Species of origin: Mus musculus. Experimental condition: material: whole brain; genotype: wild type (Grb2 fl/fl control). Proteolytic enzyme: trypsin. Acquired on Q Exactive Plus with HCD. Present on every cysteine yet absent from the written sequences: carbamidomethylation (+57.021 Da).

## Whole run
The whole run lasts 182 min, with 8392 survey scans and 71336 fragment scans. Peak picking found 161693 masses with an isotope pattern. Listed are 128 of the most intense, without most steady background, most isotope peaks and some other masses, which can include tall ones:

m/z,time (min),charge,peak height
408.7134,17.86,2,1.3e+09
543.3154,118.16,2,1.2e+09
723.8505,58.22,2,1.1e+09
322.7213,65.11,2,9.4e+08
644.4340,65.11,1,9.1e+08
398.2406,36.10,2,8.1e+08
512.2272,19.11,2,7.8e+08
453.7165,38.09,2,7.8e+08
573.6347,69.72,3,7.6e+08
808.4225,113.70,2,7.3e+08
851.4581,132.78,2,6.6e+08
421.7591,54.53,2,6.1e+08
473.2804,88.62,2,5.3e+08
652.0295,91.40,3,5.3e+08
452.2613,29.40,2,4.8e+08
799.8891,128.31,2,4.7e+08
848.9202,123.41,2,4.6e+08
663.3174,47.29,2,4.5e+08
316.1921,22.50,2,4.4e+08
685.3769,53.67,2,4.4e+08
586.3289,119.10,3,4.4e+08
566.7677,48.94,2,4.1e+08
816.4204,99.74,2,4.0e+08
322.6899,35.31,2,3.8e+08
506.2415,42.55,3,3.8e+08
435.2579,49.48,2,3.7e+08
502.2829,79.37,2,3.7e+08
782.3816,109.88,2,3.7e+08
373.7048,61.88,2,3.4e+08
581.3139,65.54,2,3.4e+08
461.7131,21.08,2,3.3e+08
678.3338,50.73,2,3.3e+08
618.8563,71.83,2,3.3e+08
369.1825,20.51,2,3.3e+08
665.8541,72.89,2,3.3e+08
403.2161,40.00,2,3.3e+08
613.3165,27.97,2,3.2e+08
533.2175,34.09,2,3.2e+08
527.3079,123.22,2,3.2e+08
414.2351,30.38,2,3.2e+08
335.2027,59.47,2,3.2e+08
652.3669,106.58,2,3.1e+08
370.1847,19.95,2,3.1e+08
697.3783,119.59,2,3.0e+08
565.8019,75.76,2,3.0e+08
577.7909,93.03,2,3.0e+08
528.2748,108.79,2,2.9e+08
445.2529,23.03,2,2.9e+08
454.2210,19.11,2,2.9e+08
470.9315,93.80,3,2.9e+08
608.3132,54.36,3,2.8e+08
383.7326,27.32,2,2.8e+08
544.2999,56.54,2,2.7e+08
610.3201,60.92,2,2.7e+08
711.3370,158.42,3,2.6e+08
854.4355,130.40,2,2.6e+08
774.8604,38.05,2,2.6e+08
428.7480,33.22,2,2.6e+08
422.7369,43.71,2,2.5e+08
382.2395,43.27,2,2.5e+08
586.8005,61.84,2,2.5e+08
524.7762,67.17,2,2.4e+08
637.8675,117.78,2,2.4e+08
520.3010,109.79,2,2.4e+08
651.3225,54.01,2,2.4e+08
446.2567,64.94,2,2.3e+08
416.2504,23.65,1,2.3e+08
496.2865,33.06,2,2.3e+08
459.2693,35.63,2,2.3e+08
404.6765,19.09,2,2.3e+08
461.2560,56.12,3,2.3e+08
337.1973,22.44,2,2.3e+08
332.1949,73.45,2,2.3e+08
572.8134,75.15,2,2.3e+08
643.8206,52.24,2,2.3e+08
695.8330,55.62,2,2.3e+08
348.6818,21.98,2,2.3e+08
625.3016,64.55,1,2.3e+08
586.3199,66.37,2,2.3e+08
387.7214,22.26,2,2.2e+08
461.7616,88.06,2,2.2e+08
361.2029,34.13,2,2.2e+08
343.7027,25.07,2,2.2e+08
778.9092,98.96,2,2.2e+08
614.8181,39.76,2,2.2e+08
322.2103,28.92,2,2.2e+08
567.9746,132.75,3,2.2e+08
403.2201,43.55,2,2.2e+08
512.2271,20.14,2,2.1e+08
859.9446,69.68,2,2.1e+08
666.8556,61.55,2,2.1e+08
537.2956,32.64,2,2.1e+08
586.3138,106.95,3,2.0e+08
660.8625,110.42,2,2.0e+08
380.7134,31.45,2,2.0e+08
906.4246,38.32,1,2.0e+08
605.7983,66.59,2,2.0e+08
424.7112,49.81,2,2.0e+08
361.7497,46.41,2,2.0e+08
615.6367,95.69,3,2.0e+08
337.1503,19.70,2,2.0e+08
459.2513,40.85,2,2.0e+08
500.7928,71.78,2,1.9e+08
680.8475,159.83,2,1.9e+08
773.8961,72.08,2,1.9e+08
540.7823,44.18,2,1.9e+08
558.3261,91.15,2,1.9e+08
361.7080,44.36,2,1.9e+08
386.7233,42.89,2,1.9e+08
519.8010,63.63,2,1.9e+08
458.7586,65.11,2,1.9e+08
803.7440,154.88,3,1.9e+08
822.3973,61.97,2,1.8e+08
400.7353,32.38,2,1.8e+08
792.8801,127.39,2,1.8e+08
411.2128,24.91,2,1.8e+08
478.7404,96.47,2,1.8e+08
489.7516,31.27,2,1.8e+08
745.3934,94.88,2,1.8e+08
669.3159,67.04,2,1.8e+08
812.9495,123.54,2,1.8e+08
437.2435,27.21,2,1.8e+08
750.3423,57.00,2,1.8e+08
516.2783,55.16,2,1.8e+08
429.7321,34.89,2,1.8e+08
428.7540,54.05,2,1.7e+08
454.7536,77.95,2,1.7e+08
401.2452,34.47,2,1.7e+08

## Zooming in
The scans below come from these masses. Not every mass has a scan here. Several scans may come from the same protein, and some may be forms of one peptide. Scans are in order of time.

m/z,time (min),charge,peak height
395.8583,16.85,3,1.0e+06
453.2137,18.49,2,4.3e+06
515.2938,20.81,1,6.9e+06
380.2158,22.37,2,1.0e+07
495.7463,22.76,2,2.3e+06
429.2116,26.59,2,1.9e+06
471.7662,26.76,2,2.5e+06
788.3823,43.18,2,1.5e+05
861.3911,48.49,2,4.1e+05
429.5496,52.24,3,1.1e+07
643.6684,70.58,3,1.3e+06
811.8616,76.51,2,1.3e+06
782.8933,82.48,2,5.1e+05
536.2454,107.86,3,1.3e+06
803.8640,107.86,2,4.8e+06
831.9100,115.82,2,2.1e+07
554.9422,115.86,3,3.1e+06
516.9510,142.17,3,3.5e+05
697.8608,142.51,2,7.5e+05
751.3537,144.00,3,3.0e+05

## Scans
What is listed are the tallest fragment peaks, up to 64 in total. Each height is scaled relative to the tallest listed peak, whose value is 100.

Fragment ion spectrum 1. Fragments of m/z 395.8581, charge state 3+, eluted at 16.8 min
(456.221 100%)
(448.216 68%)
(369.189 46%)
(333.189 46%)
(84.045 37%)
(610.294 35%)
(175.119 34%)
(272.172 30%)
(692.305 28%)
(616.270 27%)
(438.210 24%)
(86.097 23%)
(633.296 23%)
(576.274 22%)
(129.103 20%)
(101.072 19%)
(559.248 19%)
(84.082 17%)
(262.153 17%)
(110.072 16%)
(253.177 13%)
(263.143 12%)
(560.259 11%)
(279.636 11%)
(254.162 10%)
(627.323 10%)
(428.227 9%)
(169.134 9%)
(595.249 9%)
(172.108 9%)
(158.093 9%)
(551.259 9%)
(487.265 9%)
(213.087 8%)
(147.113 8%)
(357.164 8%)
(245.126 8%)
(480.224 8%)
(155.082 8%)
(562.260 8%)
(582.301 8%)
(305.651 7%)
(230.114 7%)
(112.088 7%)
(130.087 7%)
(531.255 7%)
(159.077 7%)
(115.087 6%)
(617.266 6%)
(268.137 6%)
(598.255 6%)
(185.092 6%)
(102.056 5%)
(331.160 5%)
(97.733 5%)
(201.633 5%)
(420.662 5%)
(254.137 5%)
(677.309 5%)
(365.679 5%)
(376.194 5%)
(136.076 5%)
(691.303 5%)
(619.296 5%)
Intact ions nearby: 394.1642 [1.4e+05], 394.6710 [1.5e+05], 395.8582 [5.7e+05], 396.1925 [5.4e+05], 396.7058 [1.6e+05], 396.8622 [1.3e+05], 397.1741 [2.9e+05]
What each peak is:
* 84.045 = Q-NH3 immonium
* 101.072 = Q immonium
* 112.088 = R-NH3 immonium
* 155.082 = int(PG)
* 158.093 = y1-NH3
* 159.077 = int(AS)
* 175.119 = y1
* 185.092 = int(SP)
* 213.087 = int(PD)
* 245.126 = y2-NH3
* 254.162 = b2
* 262.153 = y2
* 268.137 = b5-H2O++
* 279.636 = y5-H2O++
* 305.651 = b6++
* 333.189 = y3
* 357.164 = y7-NH3++
* 365.679 = y7++
* 369.189 = b3
* 428.227 = a4
* 438.210 = b4-H2O
* 448.216 = y4
* 456.221 = b4
* 559.248 = y5-NH3
* 576.274 = y5
* 582.301 = a6
* 610.294 = b6
* 616.270 = y6-NH3
* 633.296 = y6
Top candidate: RPDSPGQDASR - near certain, 99%

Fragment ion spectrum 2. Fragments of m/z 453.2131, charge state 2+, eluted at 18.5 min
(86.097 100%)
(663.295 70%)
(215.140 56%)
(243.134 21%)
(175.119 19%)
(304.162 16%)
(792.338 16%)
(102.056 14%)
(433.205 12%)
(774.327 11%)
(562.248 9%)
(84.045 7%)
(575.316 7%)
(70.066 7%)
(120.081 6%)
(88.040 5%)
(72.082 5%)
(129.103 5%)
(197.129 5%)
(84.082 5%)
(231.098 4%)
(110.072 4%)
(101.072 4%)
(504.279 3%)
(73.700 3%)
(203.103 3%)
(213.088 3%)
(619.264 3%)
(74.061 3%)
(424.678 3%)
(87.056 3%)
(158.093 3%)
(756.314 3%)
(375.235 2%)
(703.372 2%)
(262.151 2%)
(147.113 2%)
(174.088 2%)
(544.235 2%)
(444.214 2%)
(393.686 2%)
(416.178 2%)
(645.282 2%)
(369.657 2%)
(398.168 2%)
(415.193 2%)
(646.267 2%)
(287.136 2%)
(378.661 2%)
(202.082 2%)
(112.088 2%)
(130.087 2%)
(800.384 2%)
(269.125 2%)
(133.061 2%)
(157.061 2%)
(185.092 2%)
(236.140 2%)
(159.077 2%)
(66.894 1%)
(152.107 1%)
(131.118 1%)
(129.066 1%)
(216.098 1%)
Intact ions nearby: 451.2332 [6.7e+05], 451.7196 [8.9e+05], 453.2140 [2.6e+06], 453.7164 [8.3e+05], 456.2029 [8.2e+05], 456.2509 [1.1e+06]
What each peak is:
* 74.061 = T immonium
* 84.045 = E-H2O immonium
* 86.097 = L/I immonium
* 102.056 = E immonium
* 112.088 = R-NH3 immonium
* 158.093 = y1-NH3
* 175.119 = y1
* 203.103 = int(ET-CO)
* 213.088 = int(ET-H2O)
* 215.140 = a2
* 231.098 = int(ET)
* 243.134 = b2
* 287.136 = y2-NH3
* 304.162 = y2
* 415.193 = y3-H2O
* 416.178 = y3-NH3
* 433.205 = y3
* 444.214 = parent-H2O++
* 544.235 = y4-H2O
* 562.248 = y4
* 645.282 = y5-H2O
* 646.267 = y5-NH3
* 663.295 = y5
* 774.327 = y6-H2O
* 792.338 = y6
Top candidate: LETEEER - near certain, 99%

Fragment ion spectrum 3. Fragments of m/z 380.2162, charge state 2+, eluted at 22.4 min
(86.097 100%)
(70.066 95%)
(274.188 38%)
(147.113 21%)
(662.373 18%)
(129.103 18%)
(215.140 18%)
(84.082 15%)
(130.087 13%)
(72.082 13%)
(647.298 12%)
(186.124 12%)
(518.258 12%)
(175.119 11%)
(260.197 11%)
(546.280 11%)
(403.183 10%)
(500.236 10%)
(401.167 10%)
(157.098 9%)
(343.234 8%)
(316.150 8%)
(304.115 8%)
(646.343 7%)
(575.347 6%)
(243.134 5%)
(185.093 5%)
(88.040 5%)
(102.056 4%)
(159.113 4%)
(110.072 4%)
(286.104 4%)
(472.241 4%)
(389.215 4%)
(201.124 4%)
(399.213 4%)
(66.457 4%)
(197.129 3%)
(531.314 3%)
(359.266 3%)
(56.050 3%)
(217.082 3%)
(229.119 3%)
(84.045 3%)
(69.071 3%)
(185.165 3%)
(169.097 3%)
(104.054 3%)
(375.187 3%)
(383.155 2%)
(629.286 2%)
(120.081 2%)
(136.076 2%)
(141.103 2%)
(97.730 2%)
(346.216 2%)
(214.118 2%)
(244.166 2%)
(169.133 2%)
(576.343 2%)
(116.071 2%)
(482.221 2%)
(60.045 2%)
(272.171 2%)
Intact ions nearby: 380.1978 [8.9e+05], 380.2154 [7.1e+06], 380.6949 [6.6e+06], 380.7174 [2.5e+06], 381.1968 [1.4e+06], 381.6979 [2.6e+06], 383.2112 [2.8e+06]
What each peak is:
* 60.045 = S immonium
* 70.066 = P immonium
* 84.082 = K-NH3 immonium
* 86.097 = L/I immonium
* 88.040 = D immonium
* 129.103 = y1-H2O
* 130.087 = y1-NH3
* 147.113 = y1
* 157.098 = a2
* 185.093 = b2
* 201.124 = int(IS)
* 229.119 = int(DI)
* 260.197 = y2
* 316.150 = int(SDI)
* 403.183 = int(SDIS)
* 472.241 = a5
* 482.221 = b5-H2O
* 500.236 = b5
* 575.347 = y5
* 662.373 = y6
Top candidate: PSDISLK - long shot, 35%; or PSSEVIK - long shot, 20%

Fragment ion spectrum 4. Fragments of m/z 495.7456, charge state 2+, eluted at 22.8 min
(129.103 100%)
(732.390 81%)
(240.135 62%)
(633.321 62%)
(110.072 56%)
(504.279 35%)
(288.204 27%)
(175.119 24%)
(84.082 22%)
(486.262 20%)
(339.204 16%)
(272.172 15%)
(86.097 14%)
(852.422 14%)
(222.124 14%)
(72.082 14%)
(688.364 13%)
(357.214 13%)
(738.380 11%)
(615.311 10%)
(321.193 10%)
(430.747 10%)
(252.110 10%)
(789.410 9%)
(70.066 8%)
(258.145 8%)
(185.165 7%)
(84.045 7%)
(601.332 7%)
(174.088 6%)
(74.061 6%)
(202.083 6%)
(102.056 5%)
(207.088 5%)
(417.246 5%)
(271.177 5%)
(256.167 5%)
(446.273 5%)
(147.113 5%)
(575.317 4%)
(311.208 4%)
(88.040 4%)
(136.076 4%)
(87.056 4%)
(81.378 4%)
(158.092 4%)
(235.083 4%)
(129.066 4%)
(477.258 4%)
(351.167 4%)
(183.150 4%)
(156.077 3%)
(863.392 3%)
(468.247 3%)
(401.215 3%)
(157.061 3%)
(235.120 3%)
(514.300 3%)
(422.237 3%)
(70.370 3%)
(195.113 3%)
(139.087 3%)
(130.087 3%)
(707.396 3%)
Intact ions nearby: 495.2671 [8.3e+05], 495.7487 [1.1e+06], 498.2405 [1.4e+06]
What each peak is:
* 70.066 = P immonium
* 74.061 = T immonium
* 84.045 = E-H2O immonium
* 86.097 = L/I immonium
* 87.056 = a1
* 102.056 = E immonium
* 158.092 = y1-NH3
* 174.088 = a2
* 175.119 = y1
* 202.083 = b2
* 272.172 = y2
* 401.215 = y3
* 514.300 = y4
* 601.332 = y5
* 688.364 = y6
* 789.410 = y7
Top candidate: NSTSSIEPR - very likely, 90%

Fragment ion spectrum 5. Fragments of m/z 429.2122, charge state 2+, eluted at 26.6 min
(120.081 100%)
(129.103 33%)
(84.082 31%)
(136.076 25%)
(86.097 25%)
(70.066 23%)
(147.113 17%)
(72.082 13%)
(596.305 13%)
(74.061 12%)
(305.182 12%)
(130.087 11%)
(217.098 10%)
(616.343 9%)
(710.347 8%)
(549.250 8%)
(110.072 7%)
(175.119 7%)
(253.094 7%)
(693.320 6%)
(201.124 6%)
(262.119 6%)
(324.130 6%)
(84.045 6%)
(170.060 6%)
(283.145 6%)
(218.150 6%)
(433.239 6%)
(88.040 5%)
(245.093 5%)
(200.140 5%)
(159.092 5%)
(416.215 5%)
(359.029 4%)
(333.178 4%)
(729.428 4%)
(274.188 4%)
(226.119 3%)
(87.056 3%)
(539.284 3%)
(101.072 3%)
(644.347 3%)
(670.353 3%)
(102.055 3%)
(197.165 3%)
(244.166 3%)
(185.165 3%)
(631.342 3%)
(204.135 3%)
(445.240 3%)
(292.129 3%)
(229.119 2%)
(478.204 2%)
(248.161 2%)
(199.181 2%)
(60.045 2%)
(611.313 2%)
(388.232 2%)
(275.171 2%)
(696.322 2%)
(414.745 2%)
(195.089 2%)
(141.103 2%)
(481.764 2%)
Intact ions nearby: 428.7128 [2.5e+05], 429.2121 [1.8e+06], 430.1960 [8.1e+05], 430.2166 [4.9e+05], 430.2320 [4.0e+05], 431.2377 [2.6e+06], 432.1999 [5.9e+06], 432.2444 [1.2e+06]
What each peak is:
* 74.061 = T immonium
* 84.045 = Q-NH3 immonium
* 84.082 = K-NH3 immonium
* 87.056 = N immonium
* 101.072 = Q immonium
* 120.081 = F immonium
* 129.103 = y1-H2O
* 130.087 = y1-NH3
* 136.076 = Y immonium
* 147.113 = y1
* 245.093 = b2-NH3
* 248.161 = y2
* 262.119 = b2
* 292.129 = int(YQ)
* 305.182 = y3
* 416.215 = y4-NH3
* 433.239 = y4
* 596.305 = y5
* 693.320 = y6-NH3
* 710.347 = y6
Top candidate: FNYQGTK - near certain, 99%

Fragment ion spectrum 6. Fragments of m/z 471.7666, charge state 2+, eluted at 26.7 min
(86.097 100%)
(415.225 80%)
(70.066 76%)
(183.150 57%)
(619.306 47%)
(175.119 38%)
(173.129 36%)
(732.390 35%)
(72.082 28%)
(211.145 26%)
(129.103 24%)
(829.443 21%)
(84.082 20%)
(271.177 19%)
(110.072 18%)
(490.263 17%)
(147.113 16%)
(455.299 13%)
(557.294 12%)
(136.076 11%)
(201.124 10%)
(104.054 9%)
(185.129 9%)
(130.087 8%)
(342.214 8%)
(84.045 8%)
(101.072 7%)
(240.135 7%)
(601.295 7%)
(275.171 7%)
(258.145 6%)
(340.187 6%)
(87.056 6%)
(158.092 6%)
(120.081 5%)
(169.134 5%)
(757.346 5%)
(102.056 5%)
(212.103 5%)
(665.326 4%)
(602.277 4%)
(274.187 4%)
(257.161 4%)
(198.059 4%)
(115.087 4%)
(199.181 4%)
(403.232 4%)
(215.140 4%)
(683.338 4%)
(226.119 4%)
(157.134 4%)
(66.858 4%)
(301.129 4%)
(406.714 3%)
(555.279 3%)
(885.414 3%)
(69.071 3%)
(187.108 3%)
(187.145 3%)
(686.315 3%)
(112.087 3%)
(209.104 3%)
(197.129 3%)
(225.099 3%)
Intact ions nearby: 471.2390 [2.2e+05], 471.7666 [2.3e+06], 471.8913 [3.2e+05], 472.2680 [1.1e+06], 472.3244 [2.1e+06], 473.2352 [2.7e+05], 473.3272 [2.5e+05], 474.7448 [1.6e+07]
What each peak is:
* 70.066 = P immonium
* 84.045 = E-H2O immonium
* 84.082 = K-NH3 immonium
* 86.097 = L/I immonium
* 101.072 = Q immonium
* 102.056 = E immonium
* 129.103 = y1-H2O
* 130.087 = y1-NH3
* 147.113 = y1
* 183.150 = a2
* 211.145 = b2
* 257.161 = y2-H2O
* 258.145 = y2-NH3
* 275.171 = y2
* 340.187 = int(PIE)
* 403.232 = y3
* 406.714 = y7-NH3++
* 415.225 = y7++
* 490.263 = y4
* 555.279 = int(PIESQ)
* 601.295 = y5-H2O
* 602.277 = y5-NH3
* 619.306 = y5
* 683.338 = int(PIESQQ)
* 732.390 = y6
* 829.443 = y7
Top candidate: IPIESQQK - near certain, 99%

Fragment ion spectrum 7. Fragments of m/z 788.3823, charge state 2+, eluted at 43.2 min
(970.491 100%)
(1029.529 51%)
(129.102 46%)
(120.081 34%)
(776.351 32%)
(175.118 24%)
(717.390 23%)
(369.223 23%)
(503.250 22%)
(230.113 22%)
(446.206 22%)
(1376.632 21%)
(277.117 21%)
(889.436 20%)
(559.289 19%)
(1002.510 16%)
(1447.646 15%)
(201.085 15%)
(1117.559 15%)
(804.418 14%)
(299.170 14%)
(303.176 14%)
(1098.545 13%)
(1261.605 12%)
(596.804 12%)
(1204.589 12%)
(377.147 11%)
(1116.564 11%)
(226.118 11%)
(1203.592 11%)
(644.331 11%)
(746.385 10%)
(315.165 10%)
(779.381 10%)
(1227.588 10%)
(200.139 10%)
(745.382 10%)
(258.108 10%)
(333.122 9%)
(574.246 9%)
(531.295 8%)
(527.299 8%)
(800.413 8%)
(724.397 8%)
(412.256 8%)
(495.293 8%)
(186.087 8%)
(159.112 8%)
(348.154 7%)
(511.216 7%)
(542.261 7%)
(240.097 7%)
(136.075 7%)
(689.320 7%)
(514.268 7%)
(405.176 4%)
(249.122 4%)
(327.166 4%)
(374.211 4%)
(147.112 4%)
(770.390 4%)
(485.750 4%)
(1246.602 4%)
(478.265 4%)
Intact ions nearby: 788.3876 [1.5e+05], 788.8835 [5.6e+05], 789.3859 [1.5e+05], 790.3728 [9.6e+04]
What each peak is:
* 175.118 = y1
* 200.139 = b2
* 258.108 = int(ADA)
* 303.176 = y2
* 315.165 = b3
* 503.250 = y4
* 559.289 = y10++
* 574.246 = b6
* 689.320 = y6
* 776.351 = y7
* 779.381 = parent-H2O++
* 800.413 = b8
* 889.436 = y8
* 1002.510 = y9
* 1117.559 = y10
* 1204.589 = y11
* 1261.605 = y12
* 1376.632 = y13
* 1447.646 = y14
Top candidate: KADGSDLISADAEQR - near certain, 99%

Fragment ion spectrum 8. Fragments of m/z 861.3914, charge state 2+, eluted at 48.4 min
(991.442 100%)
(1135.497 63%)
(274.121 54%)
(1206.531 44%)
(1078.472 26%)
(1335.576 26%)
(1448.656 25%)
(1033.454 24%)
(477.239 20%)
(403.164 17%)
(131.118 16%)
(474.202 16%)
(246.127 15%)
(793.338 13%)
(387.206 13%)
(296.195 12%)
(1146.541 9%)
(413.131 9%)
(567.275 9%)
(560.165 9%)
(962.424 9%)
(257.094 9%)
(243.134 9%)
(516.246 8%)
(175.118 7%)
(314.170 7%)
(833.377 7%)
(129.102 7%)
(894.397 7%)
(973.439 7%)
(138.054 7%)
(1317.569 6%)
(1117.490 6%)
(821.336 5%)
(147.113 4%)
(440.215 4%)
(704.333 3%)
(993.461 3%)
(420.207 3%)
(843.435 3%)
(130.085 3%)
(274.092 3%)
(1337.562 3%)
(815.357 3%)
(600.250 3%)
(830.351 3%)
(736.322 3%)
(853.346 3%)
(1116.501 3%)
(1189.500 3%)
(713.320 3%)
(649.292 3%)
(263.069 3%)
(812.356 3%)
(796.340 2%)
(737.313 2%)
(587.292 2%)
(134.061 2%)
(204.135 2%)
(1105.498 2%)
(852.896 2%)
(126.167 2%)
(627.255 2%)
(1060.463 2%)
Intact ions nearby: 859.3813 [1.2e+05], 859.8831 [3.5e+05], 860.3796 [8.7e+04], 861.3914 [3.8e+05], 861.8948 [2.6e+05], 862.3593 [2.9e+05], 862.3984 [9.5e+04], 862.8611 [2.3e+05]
What each peak is:
* 175.118 = y1
* 243.134 = int(LE)
* 246.127 = a2
* 274.121 = b2
* 314.170 = int(LEA)
* 387.206 = b3
* 403.164 = int(CLE)
* 474.202 = int(CLEA)
* 477.239 = y4
* 516.246 = b4
* 649.292 = y6
* 713.320 = b7-H2O
* 736.322 = y7
* 793.338 = y8
* 796.340 = y16-NH3++
* 894.397 = y9
* 973.439 = y10-H2O
* 991.442 = y10
* 1060.463 = y11-H2O
* 1078.472 = y11
* 1117.490 = y12-H2O
* 1135.497 = y12
* 1189.500 = y13-NH3
* 1206.531 = y13
* 1317.569 = y14-H2O
* 1335.576 = y14
* 1448.656 = y15
Top candidate: ICLEAGSPTGSGDQSSR - near certain, 99%
Probable co-eluting peptide: EGEDM[Oxidation]IAEEHFGSEK (2+, m/z 862.36): y1 147.113, y4 420.207, y5 567.275, y6 704.333, y7 833.377, y8 962.424, y9 1033.454, y10 1146.541

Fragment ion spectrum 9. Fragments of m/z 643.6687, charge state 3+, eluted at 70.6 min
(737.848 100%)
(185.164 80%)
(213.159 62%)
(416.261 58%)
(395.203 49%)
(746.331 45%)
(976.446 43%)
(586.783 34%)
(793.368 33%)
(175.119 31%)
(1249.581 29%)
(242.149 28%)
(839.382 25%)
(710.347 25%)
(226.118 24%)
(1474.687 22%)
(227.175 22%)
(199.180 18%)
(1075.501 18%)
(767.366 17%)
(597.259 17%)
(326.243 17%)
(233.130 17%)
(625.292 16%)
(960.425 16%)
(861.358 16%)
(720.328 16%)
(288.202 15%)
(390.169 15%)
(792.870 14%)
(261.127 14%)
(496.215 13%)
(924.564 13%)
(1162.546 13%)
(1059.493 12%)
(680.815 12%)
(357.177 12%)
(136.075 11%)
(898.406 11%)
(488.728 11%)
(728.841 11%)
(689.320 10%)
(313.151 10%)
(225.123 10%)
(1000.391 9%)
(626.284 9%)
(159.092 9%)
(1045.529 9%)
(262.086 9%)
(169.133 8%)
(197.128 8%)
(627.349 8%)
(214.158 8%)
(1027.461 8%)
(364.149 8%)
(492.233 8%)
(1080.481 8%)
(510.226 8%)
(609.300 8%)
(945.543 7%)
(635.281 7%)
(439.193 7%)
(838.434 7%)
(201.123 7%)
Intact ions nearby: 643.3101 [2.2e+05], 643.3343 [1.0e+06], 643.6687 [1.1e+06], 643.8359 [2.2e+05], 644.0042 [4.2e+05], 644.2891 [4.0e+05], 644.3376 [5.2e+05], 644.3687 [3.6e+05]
What each peak is:
* 136.075 = Y immonium
* 175.119 = y1
* 185.164 = a2
* 201.123 = int(TV)
* 213.159 = b2
* 226.118 = int(QP)
* 242.149 = int(LQ)
* 313.151 = int(PQS)
* 326.243 = b3
* 395.203 = y3
* 488.728 = y8++
* 510.226 = y4
* 609.300 = y5
* 625.292 = y11++
* 680.815 = y12-NH3++
* 689.320 = y12++
* 710.347 = y6
* 728.841 = y13-H2O++
* 737.848 = y13++
* 792.870 = y14-H2O++
* 793.368 = y14-NH3++
* 839.382 = y7
* 976.446 = y8
* 1162.546 = y10
* 1249.581 = y11
* 1474.687 = y13
Top candidate: LVLQPQSSVHETVDGYR picked at isotope +1 - near certain, 99%

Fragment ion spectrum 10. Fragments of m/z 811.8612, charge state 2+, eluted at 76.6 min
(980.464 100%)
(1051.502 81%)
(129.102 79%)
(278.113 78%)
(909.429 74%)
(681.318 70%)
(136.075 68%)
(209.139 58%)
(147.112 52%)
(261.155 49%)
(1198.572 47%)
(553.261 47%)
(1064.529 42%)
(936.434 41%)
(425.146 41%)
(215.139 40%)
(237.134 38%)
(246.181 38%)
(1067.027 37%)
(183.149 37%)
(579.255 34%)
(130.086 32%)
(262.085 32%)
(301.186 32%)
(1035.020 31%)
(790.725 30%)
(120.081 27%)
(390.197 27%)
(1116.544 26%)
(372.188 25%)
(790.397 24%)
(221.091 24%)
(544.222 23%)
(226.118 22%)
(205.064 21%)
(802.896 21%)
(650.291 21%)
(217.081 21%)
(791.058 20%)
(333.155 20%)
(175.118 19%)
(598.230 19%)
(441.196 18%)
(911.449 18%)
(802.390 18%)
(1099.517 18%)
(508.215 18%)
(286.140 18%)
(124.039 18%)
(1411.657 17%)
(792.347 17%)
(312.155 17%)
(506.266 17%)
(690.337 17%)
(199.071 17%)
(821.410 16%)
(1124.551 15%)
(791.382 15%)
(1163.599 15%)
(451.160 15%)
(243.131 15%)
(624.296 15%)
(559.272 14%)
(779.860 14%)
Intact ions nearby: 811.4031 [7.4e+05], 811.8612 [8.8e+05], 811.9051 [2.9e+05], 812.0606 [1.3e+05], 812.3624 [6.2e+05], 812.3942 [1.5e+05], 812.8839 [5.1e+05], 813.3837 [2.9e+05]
What each peak is:
* 120.081 = F immonium
* 129.102 = y1-H2O
* 130.086 = y1-NH3
* 136.075 = Y immonium
* 147.112 = y1
* 205.064 = int(GM[Oxidation])
* 221.091 = b2
* 261.155 = y2
* 262.085 = int(GGM[Oxidation])
* 278.113 = b3
* 286.140 = int(VEG)
* 372.188 = y3-H2O
* 390.197 = y3
* 425.146 = b4
* 508.215 = b5-CH4SO
* 553.261 = y4
* 579.255 = b6-CH4SO
* 624.296 = y5
* 650.291 = b7-CH4SO
* 681.318 = y6
* 779.860 = parent-CH4SO++
* 792.347 = y7-H2O
* 909.429 = y8
* 980.464 = y9
* 1051.502 = y10
* 1198.572 = y11
Top candidate: YGGM[Oxidation]FAAVEGAYENK - near certain, 99%

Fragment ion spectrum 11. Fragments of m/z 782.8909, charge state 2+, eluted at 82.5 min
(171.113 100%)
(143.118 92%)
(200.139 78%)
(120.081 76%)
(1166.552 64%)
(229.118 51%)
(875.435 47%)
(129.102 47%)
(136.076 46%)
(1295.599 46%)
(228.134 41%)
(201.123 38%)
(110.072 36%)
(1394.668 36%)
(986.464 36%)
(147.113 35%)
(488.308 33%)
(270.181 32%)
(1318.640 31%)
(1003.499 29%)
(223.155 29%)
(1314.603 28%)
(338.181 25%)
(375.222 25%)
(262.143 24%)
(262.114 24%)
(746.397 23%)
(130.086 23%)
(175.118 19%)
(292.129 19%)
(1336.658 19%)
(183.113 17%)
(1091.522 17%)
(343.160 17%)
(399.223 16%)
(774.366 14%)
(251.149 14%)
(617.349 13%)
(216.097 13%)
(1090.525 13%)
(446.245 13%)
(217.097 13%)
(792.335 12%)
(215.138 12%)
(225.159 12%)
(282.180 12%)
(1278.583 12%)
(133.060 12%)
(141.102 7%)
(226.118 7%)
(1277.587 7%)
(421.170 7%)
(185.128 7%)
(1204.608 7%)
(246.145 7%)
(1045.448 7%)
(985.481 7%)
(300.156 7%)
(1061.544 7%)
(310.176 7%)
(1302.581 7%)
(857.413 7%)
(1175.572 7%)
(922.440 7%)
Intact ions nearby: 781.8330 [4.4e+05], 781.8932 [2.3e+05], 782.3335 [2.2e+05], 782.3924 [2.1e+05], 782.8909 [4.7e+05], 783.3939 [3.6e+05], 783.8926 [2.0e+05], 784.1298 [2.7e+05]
What each peak is:
* 129.102 = y1-H2O
* 130.086 = y1-NH3
* 136.076 = Y immonium
* 143.118 = a2
* 147.113 = y1
* 171.113 = b2
* 201.123 = int(VE-CO)
* 229.118 = int(VE)
* 262.143 = y2
* 270.181 = b3
* 292.129 = int(YQ)
* 375.222 = y3
* 399.223 = b4
* 421.170 = int(EYQ)
* 488.308 = y4
* 617.349 = y5
* 746.397 = y6
* 875.435 = y7
* 985.481 = y8-H2O
* 986.464 = y8-NH3
* 1003.499 = y8
* 1166.552 = y9
* 1277.587 = y10-H2O
* 1278.583 = y10-NH3
* 1295.599 = y10
* 1394.668 = y11
Top candidate: AVVEYQEEELLDK - near certain, 99%

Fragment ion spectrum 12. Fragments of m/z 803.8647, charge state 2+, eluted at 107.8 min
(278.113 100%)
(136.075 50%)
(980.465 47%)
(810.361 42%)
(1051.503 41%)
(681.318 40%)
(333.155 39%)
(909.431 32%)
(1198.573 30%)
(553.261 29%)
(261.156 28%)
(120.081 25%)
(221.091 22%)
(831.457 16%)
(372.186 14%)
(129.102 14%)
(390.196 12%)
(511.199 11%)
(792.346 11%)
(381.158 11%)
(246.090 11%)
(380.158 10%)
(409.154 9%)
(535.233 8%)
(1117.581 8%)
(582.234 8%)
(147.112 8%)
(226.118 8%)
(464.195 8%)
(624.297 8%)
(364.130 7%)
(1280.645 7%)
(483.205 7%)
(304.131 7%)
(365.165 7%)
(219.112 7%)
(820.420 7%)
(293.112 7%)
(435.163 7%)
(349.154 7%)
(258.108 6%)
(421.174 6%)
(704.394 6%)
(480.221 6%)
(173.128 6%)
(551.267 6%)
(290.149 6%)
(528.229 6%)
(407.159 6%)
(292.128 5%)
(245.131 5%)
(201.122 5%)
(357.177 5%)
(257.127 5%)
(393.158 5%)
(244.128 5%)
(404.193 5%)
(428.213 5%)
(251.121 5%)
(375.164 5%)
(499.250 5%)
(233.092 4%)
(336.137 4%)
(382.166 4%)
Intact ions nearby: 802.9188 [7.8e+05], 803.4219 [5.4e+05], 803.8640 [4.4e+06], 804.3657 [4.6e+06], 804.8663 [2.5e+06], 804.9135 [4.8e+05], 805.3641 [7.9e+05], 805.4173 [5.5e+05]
Compared with scan 10, this peptide measures about 15.99 Da lighter. Shared peaks include that scan's y3, y4, y5, y6, y8, y9, y10 and y11. Shifted by that mass: that scan's b4 to 409.154.
What each peak is:
* 120.081 = F immonium
* 129.102 = y1-H2O
* 136.075 = Y immonium
* 147.112 = y1
* 219.112 = int(FA)
* 221.091 = b2
* 244.128 = y2-NH3
* 246.090 = int(GGM)
* 258.108 = int(EGA)
* 261.156 = y2
* 278.113 = b3
* 290.149 = int(FAA)
* 292.128 = int(GAY)
* 293.112 = int(YE)
* 336.137 = int(GMF)
* 357.177 = int(AVEG)
* 372.186 = y3-H2O
* 381.158 = a4
* 390.196 = y3
* 393.158 = int(GGMF)
* 409.154 = b4
* 421.174 = int(EGAY)
* 553.261 = y4
* 624.297 = y5
* 681.318 = y6
* 792.346 = y7-H2O
* 810.361 = y7
* 909.431 = y8
* 980.465 = y9
* 1051.503 = y10
* 1198.573 = y11
Top candidate: YGGMFAAVEGAYENK - near certain, 99%

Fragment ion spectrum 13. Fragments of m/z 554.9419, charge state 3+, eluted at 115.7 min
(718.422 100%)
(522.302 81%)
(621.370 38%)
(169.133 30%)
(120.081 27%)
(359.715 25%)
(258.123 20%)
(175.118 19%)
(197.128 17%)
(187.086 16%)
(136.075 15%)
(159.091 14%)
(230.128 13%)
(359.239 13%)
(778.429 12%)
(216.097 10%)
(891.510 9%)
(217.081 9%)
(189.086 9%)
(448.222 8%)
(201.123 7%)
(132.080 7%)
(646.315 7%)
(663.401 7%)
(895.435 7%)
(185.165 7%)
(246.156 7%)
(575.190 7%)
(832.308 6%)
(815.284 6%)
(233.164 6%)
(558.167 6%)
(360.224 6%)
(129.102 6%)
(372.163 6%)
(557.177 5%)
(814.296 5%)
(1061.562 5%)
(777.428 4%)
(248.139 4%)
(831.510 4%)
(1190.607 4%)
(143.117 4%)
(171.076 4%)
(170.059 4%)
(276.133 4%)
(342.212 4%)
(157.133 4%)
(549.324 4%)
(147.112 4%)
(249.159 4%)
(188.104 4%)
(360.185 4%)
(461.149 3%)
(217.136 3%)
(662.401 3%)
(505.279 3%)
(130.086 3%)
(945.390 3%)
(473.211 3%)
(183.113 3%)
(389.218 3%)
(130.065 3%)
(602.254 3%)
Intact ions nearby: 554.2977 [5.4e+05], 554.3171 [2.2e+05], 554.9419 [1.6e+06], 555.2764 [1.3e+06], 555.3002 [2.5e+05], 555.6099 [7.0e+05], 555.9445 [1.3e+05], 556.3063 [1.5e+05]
What each peak is:
* 136.075 = Y immonium
* 159.091 = W immonium
* 169.133 = int(PV-CO)
* 175.118 = y1
* 188.104 = int(NT-CO)
* 197.128 = int(PV)
* 216.097 = int(NT)
* 230.128 = a2
* 246.156 = y2
* 258.123 = b2
* 342.212 = y3-NH3
* 359.239 = y3
* 359.715 = y6++
* 372.163 = b3
* 461.149 = int(TEDD)
* 473.211 = b4
* 505.279 = y4-NH3
* 522.302 = y4
* 602.254 = b5
* 621.370 = y5
* 718.422 = y6
* 814.296 = b7-H2O
* 815.284 = b7-NH3
* 831.510 = y7
* 832.308 = b7
* 945.390 = b8
* 1061.562 = y9
* 1190.607 = y10
Top candidate: AWNTEDDLPVYLAR - near certain, 99%

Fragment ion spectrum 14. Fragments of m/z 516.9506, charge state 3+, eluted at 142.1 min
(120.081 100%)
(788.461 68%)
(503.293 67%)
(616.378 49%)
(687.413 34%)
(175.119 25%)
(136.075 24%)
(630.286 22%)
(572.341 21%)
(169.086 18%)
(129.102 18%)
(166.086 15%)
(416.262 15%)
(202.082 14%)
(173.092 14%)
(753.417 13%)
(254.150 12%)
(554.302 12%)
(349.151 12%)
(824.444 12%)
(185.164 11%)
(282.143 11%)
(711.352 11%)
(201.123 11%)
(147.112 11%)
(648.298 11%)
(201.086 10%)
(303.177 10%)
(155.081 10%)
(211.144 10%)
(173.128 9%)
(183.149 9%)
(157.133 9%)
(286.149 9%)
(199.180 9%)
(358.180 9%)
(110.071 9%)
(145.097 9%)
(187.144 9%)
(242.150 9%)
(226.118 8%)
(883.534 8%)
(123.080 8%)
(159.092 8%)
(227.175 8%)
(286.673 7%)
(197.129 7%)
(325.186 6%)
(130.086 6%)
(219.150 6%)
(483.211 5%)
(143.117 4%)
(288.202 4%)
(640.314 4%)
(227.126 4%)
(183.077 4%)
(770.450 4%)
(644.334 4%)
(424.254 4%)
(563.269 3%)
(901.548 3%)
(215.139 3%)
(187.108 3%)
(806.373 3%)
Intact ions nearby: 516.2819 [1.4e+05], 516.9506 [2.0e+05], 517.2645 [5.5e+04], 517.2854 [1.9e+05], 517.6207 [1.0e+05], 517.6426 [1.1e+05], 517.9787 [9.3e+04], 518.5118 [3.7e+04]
What each peak is:
* 120.081 = F immonium
* 173.092 = a2
* 173.128 = int(LS-CO)
* 175.119 = y1
* 183.077 = b2-H2O
* 187.108 = int(VS)
* 187.144 = int(LT-CO)
* 197.129 = int(LT-H2O)
* 201.086 = b2
* 201.123 = int(LS)
* 202.082 = int(SN)
* 215.139 = int(LT)
* 242.150 = int(LQ)
* 282.143 = b3-H2O
* 286.149 = y2-NH3
* 303.177 = y2
* 349.151 = int(SNF)
* 416.262 = y3
* 503.293 = y4
* 616.378 = y5
* 630.286 = b6-H2O
* 648.298 = b6
* 687.413 = y6
* 770.450 = y7-H2O
* 788.461 = y7
* 883.534 = y8-H2O
* 901.548 = y8
Top candidate: EAVSNFLTALSLQR - near certain, 99%

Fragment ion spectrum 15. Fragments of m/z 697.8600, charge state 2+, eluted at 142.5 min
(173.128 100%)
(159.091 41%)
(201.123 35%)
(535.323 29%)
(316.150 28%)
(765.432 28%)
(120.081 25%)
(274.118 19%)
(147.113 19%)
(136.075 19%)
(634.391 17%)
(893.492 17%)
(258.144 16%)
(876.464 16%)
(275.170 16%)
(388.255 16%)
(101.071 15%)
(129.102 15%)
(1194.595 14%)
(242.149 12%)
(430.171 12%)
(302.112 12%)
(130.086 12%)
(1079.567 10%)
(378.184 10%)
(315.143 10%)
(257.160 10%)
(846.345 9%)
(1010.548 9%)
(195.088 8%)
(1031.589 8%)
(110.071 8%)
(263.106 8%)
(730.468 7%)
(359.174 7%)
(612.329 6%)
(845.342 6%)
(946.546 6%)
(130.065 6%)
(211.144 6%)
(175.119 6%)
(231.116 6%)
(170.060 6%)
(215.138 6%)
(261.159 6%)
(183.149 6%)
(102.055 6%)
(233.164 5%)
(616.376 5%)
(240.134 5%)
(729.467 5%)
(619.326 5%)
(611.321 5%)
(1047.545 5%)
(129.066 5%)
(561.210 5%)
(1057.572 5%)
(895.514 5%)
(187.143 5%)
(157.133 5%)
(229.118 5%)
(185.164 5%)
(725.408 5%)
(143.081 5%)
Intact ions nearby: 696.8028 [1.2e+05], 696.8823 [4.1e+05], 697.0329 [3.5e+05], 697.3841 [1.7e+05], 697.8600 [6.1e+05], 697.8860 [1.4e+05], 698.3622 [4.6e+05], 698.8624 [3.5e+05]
What each peak is:
* 101.071 = Q immonium
* 120.081 = F immonium
* 129.102 = y1-H2O
* 130.086 = y1-NH3
* 147.113 = y1
* 159.091 = W immonium
* 173.128 = a2
* 201.123 = b2
* 229.118 = int(LD)
* 231.116 = int(MV)
* 233.164 = int(FL-CO)
* 242.149 = int(LQ)
* 257.160 = y2-H2O
* 258.144 = y2-NH3
* 261.159 = int(FL)
* 274.118 = int(DW-CO)
* 275.170 = y2
* 302.112 = int(DW)
* 315.143 = int(WQ)
* 316.150 = b3
* 359.174 = int(QMV)
* 378.184 = int(MVF)
* 388.255 = y3
* 430.171 = int(DWQ)
* 535.323 = y4
* 561.210 = int(DWQM)
* 634.391 = y5
* 765.432 = y6
* 876.464 = y7-NH3
* 893.492 = y7
* 1079.567 = y8
* 1194.595 = y9
Top candidate: SLDWQMVFLQK - near certain, 99%

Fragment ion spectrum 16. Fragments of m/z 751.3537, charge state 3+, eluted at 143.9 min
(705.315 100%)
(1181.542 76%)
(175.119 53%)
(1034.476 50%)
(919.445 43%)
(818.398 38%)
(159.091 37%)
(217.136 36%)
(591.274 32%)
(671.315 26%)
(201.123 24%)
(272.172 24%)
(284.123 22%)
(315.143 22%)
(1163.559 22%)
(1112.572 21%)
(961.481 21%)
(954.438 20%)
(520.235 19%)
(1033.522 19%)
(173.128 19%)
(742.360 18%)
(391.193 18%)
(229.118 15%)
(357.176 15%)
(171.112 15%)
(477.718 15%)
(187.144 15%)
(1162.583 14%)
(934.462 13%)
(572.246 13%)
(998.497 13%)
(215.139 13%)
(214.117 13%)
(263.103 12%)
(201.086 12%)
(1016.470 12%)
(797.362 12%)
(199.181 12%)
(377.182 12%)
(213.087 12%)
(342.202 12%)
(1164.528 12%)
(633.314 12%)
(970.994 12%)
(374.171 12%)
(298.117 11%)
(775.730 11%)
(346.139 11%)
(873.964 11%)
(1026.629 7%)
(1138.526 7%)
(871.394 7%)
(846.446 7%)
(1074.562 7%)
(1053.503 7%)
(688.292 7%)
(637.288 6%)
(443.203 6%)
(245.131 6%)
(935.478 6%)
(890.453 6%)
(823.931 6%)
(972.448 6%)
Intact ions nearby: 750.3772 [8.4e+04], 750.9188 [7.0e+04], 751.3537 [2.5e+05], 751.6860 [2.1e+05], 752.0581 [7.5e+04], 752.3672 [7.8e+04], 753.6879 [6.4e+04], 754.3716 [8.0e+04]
What each peak is:
* 159.091 = W immonium
* 171.112 = int(VA)
* 173.128 = int(TV-CO)
* 175.119 = y1
* 187.144 = int(TI-CO)
* 201.086 = int(AE)
* 201.123 = int(TV)
* 215.139 = int(TI)
* 229.118 = int(EV)
* 263.103 = int(FD)
* 298.117 = b2-NH3
* 315.143 = b2
* 357.176 = int(QEV)
* 374.171 = y3-NH3
* 391.193 = y3
* 443.203 = b3
* 520.235 = y4
* 572.246 = b4
* 591.274 = y5
* 671.315 = b5
* 688.292 = y6-NH3
* 705.315 = y6
* 818.398 = y7
* 871.394 = b7
* 919.445 = y8
* 954.438 = b8-H2O
* 972.448 = b8
* 1016.470 = y9-H2O
* 1034.476 = y9
* 1053.503 = b9-H2O
* 1164.528 = y10-NH3
* 1181.542 = y10
Top candidate: WQQEVAETVFDTINAETDR - near certain, 99%

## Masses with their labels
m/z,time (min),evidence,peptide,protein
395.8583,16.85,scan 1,RPDSPGQDASR,Amer2
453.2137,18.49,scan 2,LETEEER,Grk2
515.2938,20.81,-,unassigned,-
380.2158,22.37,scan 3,PSDISLK (only a guess),-
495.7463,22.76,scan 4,NSTSSIEPR,Map4k4
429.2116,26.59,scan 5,FNYQGTK,Ncln
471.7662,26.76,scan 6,IPIESQQK,Amer2
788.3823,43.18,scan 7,KADGSDLISADAEQR,Pex5l
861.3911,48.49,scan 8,ICLEAGSPTGSGDQSSR,Amer2
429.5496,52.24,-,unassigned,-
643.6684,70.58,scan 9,LVLQPQSSVHETVDGYR picked at isotope +1,Exoc6
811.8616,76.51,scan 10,YGGM[Oxidation]FAAVEGAYENK,Crmp1
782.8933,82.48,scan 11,AVVEYQEEELLDK,Ccz1
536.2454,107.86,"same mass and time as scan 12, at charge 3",YGGMFAAVEGAYENK,Crmp1
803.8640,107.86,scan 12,YGGMFAAVEGAYENK,Crmp1
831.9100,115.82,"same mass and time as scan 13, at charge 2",AWNTEDDLPVYLAR,Crmp1
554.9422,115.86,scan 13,AWNTEDDLPVYLAR,Crmp1
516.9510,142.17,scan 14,EAVSNFLTALSLQR,Pex5l
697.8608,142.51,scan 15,SLDWQMVFLQK,Grk2
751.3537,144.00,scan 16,WQQEVAETVFDTINAETDR,Grk2

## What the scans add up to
- Scans 1, 6 and 8: 3 peptides of APC membrane recruitment protein 2 (Amer2, Q8CCJ4). These scans cover residues 241-251, 274-290 and 497-504 of its 672 residues.
- Scans 2, 15 and 16: 3 peptides of Beta-adrenergic receptor kinase 1 (Grk2, Q99MK8). These scans cover residues 95-101, 455-465 and 517-535 of its 689 residues.
- Scans 7 and 14: 2 peptides of PEX5-related protein (Pex5l, Q8C437). These scans cover residues 81-95 and 501-514 of its 567 residues.
- Scans 10, 12 and 13: 2 peptides of Dihydropyrimidinase-related protein 1 (Crmp1, Q6P1J1). These scans cover residues 7-20 and 32-46 of its 686 residues.